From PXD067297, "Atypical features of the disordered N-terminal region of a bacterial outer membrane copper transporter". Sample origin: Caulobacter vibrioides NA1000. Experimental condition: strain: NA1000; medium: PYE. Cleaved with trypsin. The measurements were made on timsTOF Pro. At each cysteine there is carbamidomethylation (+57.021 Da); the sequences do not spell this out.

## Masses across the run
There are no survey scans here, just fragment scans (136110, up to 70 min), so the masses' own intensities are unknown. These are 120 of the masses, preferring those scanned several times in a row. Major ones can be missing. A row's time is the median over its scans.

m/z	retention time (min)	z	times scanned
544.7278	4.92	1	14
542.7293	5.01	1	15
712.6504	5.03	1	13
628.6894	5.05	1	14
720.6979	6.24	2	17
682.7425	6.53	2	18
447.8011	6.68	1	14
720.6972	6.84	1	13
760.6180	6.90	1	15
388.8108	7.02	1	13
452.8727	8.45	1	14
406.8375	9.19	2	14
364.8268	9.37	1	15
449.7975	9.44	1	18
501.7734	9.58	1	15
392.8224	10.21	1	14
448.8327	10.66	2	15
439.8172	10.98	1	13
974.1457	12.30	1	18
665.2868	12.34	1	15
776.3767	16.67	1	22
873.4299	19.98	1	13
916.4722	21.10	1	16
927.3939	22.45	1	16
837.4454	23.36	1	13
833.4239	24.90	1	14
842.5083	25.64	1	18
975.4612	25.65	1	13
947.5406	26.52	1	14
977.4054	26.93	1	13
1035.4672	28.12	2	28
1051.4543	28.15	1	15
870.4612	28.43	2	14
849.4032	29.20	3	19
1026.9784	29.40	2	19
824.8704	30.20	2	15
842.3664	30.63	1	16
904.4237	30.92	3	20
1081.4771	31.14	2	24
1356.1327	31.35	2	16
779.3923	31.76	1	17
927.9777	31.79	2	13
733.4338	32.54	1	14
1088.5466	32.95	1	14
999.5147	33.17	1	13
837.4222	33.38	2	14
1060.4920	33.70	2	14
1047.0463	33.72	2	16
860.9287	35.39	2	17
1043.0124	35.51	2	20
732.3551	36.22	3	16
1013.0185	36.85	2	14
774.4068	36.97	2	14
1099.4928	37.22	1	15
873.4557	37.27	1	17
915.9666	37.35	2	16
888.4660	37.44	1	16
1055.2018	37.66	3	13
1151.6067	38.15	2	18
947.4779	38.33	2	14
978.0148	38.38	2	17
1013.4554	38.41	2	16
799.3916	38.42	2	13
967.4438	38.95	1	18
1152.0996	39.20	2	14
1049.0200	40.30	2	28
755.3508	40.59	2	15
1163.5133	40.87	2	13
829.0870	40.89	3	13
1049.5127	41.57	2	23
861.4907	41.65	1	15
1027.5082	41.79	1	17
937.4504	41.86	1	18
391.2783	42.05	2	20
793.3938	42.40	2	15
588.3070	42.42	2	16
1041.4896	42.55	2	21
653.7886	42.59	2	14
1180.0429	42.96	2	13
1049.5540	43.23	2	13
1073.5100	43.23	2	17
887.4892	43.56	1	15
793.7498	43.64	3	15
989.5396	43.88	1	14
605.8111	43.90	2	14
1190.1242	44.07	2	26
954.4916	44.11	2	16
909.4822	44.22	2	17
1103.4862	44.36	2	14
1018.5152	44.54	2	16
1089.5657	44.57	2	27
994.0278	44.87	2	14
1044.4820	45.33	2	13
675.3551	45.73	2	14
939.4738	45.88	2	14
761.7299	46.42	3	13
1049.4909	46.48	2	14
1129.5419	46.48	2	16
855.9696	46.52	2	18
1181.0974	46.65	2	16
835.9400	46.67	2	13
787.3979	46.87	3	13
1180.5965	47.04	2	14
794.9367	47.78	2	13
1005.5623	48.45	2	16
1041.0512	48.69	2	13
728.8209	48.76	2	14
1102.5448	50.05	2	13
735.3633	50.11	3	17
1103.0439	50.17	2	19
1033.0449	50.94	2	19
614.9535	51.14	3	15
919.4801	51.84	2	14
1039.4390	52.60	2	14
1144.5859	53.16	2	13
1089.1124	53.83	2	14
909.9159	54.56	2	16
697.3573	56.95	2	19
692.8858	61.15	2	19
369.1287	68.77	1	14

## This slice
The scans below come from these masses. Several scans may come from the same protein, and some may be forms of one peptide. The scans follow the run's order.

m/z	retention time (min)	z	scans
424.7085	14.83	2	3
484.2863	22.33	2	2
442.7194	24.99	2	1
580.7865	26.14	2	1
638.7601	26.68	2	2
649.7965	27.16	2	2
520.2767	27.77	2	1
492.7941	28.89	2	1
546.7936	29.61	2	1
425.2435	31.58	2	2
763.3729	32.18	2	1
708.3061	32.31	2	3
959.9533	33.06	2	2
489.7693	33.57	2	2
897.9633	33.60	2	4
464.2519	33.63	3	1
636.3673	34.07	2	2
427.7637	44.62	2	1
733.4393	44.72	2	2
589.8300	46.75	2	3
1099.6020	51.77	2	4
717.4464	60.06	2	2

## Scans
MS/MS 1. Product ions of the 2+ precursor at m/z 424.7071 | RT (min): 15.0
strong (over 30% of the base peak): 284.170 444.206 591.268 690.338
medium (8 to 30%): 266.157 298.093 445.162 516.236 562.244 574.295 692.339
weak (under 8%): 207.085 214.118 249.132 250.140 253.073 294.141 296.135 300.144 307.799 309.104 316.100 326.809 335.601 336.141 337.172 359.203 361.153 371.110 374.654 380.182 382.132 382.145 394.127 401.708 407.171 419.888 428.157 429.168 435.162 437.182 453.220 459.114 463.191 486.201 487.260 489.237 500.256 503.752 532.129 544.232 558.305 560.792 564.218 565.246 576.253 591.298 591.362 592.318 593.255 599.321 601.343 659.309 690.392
What each peak is: 284.170 y2; 296.135 y4++; 298.093 internal-CH; 407.171 internal-VFC; 444.206 y3; 445.162 internal-FCH; 544.232 internal-VFCH; 565.246 b5; 591.268 y4; 690.338 y5
Putative peptide: SAVFCHK
Probability: 85%

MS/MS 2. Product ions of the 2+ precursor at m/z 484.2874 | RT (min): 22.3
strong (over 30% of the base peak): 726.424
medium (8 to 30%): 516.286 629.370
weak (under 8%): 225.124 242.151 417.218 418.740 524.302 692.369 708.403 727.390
What each peak is: 225.124 b2-NH3; 242.151 b2; 417.218 y3; 516.286 y4; 629.370 y5; 726.424 y6
Putative peptide: LQPLVNQR
Probability: 50%
Not ruled out: LQPIVNQR (prob. 50%)

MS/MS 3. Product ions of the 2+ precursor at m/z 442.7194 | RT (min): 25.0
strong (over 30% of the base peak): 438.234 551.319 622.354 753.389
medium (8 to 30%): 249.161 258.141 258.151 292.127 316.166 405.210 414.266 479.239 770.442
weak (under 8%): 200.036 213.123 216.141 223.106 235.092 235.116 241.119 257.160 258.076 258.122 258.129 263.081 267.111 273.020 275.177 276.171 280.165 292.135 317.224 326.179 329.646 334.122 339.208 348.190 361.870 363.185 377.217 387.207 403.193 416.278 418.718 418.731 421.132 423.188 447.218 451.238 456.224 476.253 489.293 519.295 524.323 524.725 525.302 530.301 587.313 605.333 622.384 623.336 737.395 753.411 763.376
What each peak is: 235.092 a2; 257.160 y2-H2O; 258.141 y2-NH3; 275.177 y2; 292.127 internal-YQ; 316.166 internal-MAL; 334.122 b3; 348.190 internal-ALY; 405.210 internal-LYQ; 438.234 y3; 476.253 internal-ALYQ; 551.319 y4; 605.333 y5-NH3; 622.354 y5; 753.389 y6
Putative peptide: MMALYQK
Probability: 99%

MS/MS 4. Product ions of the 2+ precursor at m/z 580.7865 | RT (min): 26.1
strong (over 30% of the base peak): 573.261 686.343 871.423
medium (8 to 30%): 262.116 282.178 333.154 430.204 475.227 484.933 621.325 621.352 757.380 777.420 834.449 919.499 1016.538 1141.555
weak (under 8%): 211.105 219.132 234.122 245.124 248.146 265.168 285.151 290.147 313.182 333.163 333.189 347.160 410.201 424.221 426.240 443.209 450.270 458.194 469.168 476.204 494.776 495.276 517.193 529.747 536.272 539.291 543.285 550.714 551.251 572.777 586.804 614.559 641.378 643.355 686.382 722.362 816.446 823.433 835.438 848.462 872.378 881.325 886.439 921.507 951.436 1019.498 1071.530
What each peak is: 234.122 internal-FN-CO; 262.116 internal-FN; 282.178 internal-ALP; 290.147 b3; 333.154 internal-AFN; 347.160 y3; 458.194 y4-H2O; 475.227 b5; 476.204 y4; 573.261 y5; 686.343 y6; 757.380 y7; 871.423 b9; 1071.530 y10-H2O
Putative peptide: AAFNALPEGDR
Probability: 99%

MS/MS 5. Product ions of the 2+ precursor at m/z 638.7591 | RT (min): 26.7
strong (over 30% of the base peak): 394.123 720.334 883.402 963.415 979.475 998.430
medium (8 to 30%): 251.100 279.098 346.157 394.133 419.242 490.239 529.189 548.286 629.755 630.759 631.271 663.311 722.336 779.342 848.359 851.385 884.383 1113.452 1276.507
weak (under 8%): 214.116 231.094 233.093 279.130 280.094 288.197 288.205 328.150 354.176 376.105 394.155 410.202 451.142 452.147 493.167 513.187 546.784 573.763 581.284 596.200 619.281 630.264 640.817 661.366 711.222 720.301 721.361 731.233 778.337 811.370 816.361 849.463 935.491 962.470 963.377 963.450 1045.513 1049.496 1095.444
What each peak is: 251.100 a2; 279.098 b2; 288.205 y2; 394.123 b3; 419.242 y3; 548.286 y4; 596.200 b5-H2O; 629.755 precursor-H2O++; 663.311 y5; 711.222 b6-H2O; 720.334 y6; 883.402 y7; 998.430 y8; 1095.444 y9-H2O; 1113.452 y9; 1276.507 precursor
Putative peptide: YDDYGDEMLR
Probability: 99%

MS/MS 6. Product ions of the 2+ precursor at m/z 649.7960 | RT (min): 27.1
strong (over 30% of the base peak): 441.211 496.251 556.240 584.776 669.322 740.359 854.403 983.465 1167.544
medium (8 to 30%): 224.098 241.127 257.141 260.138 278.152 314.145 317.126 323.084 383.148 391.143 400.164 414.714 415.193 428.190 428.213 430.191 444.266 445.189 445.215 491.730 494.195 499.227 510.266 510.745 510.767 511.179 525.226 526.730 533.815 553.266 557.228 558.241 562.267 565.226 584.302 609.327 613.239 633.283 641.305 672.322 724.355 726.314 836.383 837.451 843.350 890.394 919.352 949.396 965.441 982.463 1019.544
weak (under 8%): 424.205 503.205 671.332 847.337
What each peak is: 278.152 y2; 314.145 internal-AQN; 317.126 b4; 441.211 y3; 445.189 b5; 491.730 y8++; 556.240 y4; 613.239 b7-NH3; 669.322 y5; 726.314 b8-NH3; 740.359 y6; 836.383 y7-H2O; 854.403 y7; 965.441 y8-NH3; 982.463 y8; 1167.544 y11
Putative peptide: MGGAQNAIDYMK
Probability: 99%

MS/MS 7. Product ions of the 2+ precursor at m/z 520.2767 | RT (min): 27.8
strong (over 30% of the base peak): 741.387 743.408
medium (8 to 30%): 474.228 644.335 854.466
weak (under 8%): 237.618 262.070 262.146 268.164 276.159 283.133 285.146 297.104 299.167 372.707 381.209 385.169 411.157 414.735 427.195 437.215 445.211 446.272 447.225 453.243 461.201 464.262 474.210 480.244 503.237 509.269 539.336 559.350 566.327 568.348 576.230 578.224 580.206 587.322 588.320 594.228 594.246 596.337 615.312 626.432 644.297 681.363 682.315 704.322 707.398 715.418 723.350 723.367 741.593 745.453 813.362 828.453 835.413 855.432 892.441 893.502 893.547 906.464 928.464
What each peak is: 262.146 y2; 268.164 internal-LPG; 299.167 b3; 453.243 b5; 474.228 y4; 480.244 internal-PGLPD; 566.327 b6; 587.322 y5; 644.335 y6; 723.367 y7-H2O; 741.387 y7; 854.466 y8
Putative peptide: ANLPGLPDSR
Probability: 99%

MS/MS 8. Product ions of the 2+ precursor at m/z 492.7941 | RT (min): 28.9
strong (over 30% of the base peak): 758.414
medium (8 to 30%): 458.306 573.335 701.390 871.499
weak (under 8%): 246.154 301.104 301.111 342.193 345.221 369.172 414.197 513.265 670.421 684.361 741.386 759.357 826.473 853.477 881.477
What each peak is: 246.154 y2; 741.386 y8-NH3; 758.414 y8; 853.477 y9-H2O; 871.499 y9
Putative peptide: LIVAGSTPAR
Probability: 45%

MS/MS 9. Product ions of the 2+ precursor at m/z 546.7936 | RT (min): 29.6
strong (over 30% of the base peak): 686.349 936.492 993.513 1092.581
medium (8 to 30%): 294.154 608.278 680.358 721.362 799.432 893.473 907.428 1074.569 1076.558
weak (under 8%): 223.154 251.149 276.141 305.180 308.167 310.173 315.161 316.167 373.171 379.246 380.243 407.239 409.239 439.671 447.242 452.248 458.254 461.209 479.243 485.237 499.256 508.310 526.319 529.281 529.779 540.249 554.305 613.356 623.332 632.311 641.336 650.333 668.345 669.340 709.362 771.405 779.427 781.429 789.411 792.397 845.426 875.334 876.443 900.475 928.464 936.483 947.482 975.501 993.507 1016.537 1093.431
What each peak is: 223.154 internal-HI-CO; 251.149 internal-HI; 276.141 b3-H2O; 294.154 b3; 305.180 y3; 379.246 a4; 407.239 b4; 452.248 y4; 554.305 b5; 623.332 b6-H2O; 641.336 b6; 686.349 y6; 781.429 y7-H2O; 799.432 y7; 845.426 b8; 928.464 b9-H2O; 936.492 y8; 975.501 y9-H2O; 993.513 y9; 1092.581 precursor
Putative peptide: VGHIFSFGTK
Probability: 99%

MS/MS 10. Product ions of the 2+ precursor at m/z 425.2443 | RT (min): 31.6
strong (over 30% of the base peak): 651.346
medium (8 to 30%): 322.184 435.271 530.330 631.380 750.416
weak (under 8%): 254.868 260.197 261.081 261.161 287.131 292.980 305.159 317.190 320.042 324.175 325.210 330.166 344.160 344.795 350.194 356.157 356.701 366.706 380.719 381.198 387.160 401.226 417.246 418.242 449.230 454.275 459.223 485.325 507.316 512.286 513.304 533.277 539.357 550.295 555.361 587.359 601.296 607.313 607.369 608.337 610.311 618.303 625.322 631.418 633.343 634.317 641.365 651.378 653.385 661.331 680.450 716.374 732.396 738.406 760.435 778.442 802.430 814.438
What each peak is: 261.161 internal-IF; 305.159 y2-NH3; 322.184 y2; 330.166 internal-TDI; 366.706 y6-H2O++; 418.242 y3-NH3; 435.271 y3; 533.277 y4-NH3; 550.295 y4; 633.343 y5-H2O; 634.317 y5-NH3; 651.346 y5; 732.396 y6-H2O; 750.416 y6
Putative peptide: VVTDIFR
Probability: 99%

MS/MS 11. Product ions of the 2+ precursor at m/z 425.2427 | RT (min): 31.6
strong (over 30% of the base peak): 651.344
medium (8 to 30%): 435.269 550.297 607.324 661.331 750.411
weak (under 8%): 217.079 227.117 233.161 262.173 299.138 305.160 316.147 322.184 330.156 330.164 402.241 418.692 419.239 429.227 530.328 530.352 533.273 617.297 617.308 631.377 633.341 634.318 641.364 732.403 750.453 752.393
Same precursor as scan 10 and at about the same time. Shared peaks include that scan's y2, y3, y4, y5 and y6.
What each peak is: 217.079 internal-TD; 305.160 y2-NH3; 316.147 internal-VTD; 322.184 y2; 330.164 internal-TDI; 435.269 y3; 533.273 y4-NH3; 550.297 y4; 634.318 y5-NH3; 651.344 y5; 732.403 y6-H2O; 750.411 y6
Putative peptide: VVTDIFR
Probability: 99%

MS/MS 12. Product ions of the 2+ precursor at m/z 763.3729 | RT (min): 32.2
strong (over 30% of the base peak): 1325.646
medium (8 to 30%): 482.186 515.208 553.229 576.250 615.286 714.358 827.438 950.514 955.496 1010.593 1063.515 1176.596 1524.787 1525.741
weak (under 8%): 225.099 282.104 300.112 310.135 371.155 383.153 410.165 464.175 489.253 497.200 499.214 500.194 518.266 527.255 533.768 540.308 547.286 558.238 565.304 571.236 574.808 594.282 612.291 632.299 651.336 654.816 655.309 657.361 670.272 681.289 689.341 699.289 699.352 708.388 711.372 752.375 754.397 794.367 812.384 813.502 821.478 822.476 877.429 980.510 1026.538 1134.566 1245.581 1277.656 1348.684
What each peak is: 225.099 internal-SH; 371.155 internal-APSD; 482.186 b5-H2O; 499.214 internal-PSDAQ; 500.194 b5; 553.229 b6-H2O; 571.236 b6; 615.286 y5; 632.299 b12++; 654.816 y12-NH3++; 681.289 b7-H2O; 699.289 b7; 714.358 y6; 794.367 b8-H2O; 812.384 b8; 827.438 y7; 955.496 y8; 1026.538 y9; 1245.581 b12-H2O; 1325.646 y12
Putative peptide: EAPSDAQIVSHQLM
Probability: 99%

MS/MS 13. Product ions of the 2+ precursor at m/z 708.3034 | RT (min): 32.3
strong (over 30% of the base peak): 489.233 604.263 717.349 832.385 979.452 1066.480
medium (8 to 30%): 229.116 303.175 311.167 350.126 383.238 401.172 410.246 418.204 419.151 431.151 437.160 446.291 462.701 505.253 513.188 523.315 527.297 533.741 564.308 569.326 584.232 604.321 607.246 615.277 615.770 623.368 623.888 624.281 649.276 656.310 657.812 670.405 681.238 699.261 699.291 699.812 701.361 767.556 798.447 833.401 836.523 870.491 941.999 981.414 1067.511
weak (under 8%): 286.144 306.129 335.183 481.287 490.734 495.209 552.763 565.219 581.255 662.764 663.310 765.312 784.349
What each peak is: 229.116 internal-DL; 303.175 y3; 401.172 y4-NH3; 418.204 y4; 419.151 b4-H2O; 437.160 b4; 489.233 y5; 533.741 y10++; 584.232 b5; 604.263 y6; 615.277 y11++; 699.261 b6; 699.291 precursor-H2O++; 717.349 y7; 832.385 y8; 979.452 y9; 1066.480 y10
Putative peptide: DAYSFDLDADGAR
Probability: 99%

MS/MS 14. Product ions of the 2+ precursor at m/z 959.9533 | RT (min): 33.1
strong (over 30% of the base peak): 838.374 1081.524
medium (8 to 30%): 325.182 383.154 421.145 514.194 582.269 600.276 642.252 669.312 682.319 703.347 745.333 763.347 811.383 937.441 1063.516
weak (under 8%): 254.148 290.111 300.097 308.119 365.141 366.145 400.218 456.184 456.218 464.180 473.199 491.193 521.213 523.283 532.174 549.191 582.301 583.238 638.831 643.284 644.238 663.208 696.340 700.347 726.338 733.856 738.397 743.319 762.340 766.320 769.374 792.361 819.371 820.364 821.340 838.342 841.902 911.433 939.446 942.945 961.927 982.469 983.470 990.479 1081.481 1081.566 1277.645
What each peak is: 254.148 b3-H2O; 308.119 y3-H2O; 365.141 y4-H2O; 383.154 y4; 400.218 b4; 514.194 y5; 600.276 internal-PVQMGS; 642.252 y6; 669.312 b7; 726.338 b8; 820.364 y8-H2O; 821.340 y8-NH3; 838.374 y8; 937.441 y9; 1063.516 b11-H2O; 1081.524 b11; 1277.645 b13
Putative peptide: ATVQGPDGQQVPVQMGSYG
Probability: 90%

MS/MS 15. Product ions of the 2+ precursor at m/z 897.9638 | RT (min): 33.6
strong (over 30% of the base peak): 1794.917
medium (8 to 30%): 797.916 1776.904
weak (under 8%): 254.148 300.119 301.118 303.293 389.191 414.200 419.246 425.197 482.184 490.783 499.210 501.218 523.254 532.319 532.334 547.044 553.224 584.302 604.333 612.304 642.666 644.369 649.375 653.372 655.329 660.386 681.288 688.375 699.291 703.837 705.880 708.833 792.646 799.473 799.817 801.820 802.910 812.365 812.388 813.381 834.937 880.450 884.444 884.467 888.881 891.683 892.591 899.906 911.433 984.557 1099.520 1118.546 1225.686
Compared with scan 12, the neutral mass is about 269.18 Da heavier. The peaks in common include scan 12's b7 and b8. Moved by the same mass: scan 12's y5 to 884.467 (y7 here).
What each peak is: 419.246 y3; 482.184 b5-H2O; 532.334 y4; 553.224 b6-H2O; 604.333 y10-NH3++; 660.386 y5; 681.288 b7-H2O; 699.291 b7; 705.880 y12++; 797.916 y14++; 812.388 b8; 884.467 y7; 911.433 b9; 1794.917 precursor
Putative peptide: EAPSDAQIVSHQLMLR
Probability: 99%

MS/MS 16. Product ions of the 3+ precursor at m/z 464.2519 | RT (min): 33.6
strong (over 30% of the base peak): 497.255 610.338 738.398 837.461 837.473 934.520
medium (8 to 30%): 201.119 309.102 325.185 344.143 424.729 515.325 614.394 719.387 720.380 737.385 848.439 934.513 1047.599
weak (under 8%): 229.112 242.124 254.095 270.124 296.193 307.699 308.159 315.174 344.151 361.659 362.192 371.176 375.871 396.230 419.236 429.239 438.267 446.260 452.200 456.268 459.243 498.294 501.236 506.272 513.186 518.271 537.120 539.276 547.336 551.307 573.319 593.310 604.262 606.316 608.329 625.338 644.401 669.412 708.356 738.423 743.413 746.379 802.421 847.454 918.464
What each peak is: 325.185 internal-PVQ; 344.143 b3; 419.236 y7++; 438.267 internal-LPVQ; 459.243 y8-NH3++; 497.255 y4; 593.310 y5-NH3; 610.338 y5; 738.398 y6; 837.473 y7; 934.520 y8; 1047.599 y9
Putative peptide: DLDLPVQIHNAR
Probability: 99%

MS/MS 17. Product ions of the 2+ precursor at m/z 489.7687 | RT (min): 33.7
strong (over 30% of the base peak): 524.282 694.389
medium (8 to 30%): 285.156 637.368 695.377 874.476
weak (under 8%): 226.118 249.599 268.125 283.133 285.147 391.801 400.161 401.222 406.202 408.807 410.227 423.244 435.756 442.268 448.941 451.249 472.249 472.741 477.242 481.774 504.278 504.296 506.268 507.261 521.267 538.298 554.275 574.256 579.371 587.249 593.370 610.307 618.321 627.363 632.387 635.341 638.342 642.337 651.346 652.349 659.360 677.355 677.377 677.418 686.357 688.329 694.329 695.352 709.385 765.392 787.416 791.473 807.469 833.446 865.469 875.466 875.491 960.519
What each peak is: 285.156 b3; 506.268 y4-H2O; 507.261 y4-NH3; 524.282 y4; 538.298 b6-H2O; 637.368 y5; 677.355 y6-NH3; 686.357 b7-NH3; 694.389 y6; 807.469 y7
Putative peptide: NGLGLTFTR
Probability: 99%

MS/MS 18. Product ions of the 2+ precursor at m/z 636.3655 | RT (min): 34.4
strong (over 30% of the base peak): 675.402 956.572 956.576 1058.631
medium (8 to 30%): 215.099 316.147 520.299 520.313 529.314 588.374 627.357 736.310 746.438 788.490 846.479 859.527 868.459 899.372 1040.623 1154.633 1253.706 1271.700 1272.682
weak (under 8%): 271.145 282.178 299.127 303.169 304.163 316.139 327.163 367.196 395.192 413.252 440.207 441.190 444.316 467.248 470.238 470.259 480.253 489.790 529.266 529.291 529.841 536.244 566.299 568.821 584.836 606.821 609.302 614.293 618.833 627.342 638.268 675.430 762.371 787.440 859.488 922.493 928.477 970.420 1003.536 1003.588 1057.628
What each peak is: 215.099 b2; 282.178 internal-PAL; 316.147 b3; 395.192 b4-H2O; 444.316 y4; 520.313 y11-H2O++; 529.314 y11++; 588.374 y6; 627.357 precursor-H2O++; 675.402 y7; 788.490 y8; 859.527 y9; 956.576 y10; 1057.628 y11; 1154.633 y12-H2O
Putative peptide: VDTPALSGSIALK
Probability: 99%

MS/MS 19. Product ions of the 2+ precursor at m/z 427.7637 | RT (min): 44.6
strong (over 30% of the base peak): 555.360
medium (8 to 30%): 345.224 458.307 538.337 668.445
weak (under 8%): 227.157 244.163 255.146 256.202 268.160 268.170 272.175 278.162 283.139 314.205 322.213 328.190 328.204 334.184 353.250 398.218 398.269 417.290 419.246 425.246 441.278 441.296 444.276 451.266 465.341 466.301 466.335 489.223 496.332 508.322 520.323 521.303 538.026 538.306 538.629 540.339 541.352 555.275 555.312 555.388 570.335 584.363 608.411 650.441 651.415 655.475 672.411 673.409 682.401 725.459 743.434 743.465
What each peak is: 272.175 a2; 328.204 y3-NH3; 345.224 y3; 419.246 precursor-NH3++; 441.278 y4-NH3; 458.307 y4; 538.337 y5-NH3; 555.360 y5; 651.415 y6-NH3; 668.445 y6
Putative peptide: WLPLGLR
Probability: 98%

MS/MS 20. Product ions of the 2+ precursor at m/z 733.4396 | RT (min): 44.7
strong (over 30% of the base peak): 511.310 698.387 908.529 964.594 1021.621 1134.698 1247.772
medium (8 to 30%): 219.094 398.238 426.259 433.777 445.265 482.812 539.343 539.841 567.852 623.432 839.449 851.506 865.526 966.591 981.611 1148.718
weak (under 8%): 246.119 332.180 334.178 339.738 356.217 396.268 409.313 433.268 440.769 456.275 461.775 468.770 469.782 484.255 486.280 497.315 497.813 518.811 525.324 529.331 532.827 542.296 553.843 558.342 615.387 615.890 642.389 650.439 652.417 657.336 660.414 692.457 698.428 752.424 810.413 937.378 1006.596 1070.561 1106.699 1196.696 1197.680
What each peak is: -
Putative peptide: not identified

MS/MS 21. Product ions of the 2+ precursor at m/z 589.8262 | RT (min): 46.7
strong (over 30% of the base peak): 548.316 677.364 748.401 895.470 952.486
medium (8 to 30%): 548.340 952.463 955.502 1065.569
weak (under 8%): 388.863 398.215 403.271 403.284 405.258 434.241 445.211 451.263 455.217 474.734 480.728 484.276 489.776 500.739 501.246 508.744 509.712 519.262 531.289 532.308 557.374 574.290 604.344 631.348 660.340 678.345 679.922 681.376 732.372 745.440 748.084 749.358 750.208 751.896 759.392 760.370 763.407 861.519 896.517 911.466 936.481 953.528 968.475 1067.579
What each peak is: 434.241 y3-NH3; 445.211 internal-FAEP; 451.263 y3; 531.289 y4-NH3; 548.316 y4; 631.348 b6; 660.340 y5-NH3; 677.364 y5; 748.401 y6; 895.470 y7; 952.486 y8; 1065.569 y9
Putative peptide: LLGFAEPYLR
Probability: 99%

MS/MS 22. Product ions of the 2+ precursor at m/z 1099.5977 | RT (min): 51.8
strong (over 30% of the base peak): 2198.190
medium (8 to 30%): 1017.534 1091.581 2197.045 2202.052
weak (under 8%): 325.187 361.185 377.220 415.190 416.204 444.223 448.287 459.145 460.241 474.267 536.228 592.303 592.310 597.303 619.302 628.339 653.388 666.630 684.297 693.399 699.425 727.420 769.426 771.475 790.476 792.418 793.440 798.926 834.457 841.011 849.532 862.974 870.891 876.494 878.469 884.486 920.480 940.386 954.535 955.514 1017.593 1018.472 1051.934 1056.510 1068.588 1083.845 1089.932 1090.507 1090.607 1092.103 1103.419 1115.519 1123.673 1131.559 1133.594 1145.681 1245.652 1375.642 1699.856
What each peak is: 361.185 b3; 377.220 y3; 474.267 b4; 592.303 y5; 628.339 b6; 727.420 b7; 792.418 y7; 834.457 y16++; 862.974 y17++; 920.480 y9; 954.535 b9; 1017.534 y10; 1090.607 precursor-H2O++; 1131.559 y11; 2198.190 precursor
Putative peptide: VNFLGPVQVLNPGATVSQTTR
Probability: 99%

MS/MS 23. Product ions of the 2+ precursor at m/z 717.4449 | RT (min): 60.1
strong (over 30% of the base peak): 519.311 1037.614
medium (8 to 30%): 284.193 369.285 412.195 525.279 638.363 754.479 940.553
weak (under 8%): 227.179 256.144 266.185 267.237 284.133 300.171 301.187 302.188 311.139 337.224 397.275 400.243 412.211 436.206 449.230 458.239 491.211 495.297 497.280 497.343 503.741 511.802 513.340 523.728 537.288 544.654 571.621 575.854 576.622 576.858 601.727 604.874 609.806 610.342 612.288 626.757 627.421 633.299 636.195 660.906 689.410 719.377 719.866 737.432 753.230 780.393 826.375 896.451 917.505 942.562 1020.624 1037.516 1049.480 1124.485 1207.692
What each peak is: 227.179 b2; 266.185 b3-H2O; 284.193 b3; 301.187 y3; 369.285 a4; 397.275 b4; 412.195 internal-PWQ; 513.340 y5; 519.311 y9++; 525.279 internal-LPWQ; 575.854 y10++; 638.363 internal-PWQLI; 660.906 y12++; 737.432 internal-PWQLIV; 754.479 y7; 940.553 y8; 1037.614 y9
Putative peptide: LIGLPWQLIVGPK
Probability: 99%

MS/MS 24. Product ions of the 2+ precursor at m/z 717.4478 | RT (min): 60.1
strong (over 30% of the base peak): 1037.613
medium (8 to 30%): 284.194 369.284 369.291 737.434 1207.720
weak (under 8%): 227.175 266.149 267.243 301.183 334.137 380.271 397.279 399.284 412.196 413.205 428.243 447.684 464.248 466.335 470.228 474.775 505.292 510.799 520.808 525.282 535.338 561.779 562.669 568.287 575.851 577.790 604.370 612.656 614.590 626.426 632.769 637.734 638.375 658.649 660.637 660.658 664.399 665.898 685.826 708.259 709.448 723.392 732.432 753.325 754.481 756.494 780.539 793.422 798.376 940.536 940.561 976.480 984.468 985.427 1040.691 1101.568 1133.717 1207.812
The same precursor as scan 23 and at about the same time. The peaks in common include that scan's b2, b3, b4, y3, y7, y8, y9 and y10++.
What each peak is: 227.175 b2; 284.194 b3; 301.183 y3; 369.284 a4; 397.279 b4; 412.196 internal-PWQ; 510.799 y9-NH3++; 525.282 internal-LPWQ; 575.851 y10++; 604.370 y11++; 626.426 y6; 737.434 internal-PWQLIV; 754.481 y7; 940.561 y8; 1037.613 y9; 1133.717 b10; 1207.720 y11
Putative peptide: LIGLPWQLIVGPK
Probability: 99%

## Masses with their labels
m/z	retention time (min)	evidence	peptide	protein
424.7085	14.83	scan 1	SAVFCHK	proS
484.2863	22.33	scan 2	LQPLVNQR (I or L uncertain)	proS
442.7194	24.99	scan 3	MMALYQK	yidC
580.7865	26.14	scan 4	AAFNALPEGDR	proS
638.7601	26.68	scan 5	YDDYGDEMLR	proS
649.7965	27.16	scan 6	MGGAQNAIDYMK	Methylmalonyl-CoA mutase MeaA-like protein (A0A0H3CCK3)
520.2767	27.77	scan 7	ANLPGLPDSR	yidC
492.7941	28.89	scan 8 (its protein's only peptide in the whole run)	LIVAGSTPAR (only a guess)	Uncharacterized protein (Q9A400), if the peptide is right (rests on one peptide)
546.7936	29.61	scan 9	VGHIFSFGTK	proS
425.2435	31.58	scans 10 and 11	VVTDIFR	proS
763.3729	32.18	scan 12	EAPSDAQIVSHQLM	proS
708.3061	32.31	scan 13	DAYSFDLDADGAR	proS
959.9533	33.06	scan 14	ATVQGPDGQQVPVQMGSYG	proS
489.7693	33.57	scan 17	NGLGLTFTR	yidC
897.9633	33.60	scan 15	EAPSDAQIVSHQLMLR	proS
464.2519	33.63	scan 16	DLDLPVQIHNAR	rsmG
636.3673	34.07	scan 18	VDTPALSGSIALK	yidC
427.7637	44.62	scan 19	WLPLGLR	proS
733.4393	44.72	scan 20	no label	-
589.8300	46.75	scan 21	LLGFAEPYLR	rsmG
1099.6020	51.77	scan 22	VNFLGPVQVLNPGATVSQTTR	yidC
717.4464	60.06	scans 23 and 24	LIGLPWQLIVGPK	proS

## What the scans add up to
- Scans 1, 2, 4, 5, 9, 10, 11, 12, 13, 14, 15, 19, 23 and 24: 12 peptides of Proline--tRNA ligase (proS, B8GWT1). These scans cover residues 13-28, 42-48, 86-95, 113-119, 159-171, 219-225, 244-251, 265-275, 283-292, 299-317 and 396-408 of its 443 residues.
- Scans 3, 7, 17, 18 and 22: 5 peptides of Membrane protein insertase YidC (yidC, B8H1E8). These scans cover residues 81-93, 137-146, 169-177, 300-320 and 442-448 of its 615 residues.
- Scans 16 and 21: 2 peptides of Ribosomal RNA small subunit methyltransferase G (rsmG, B8GW32). These scans cover residues 123-134 and 156-165 of its 216 residues.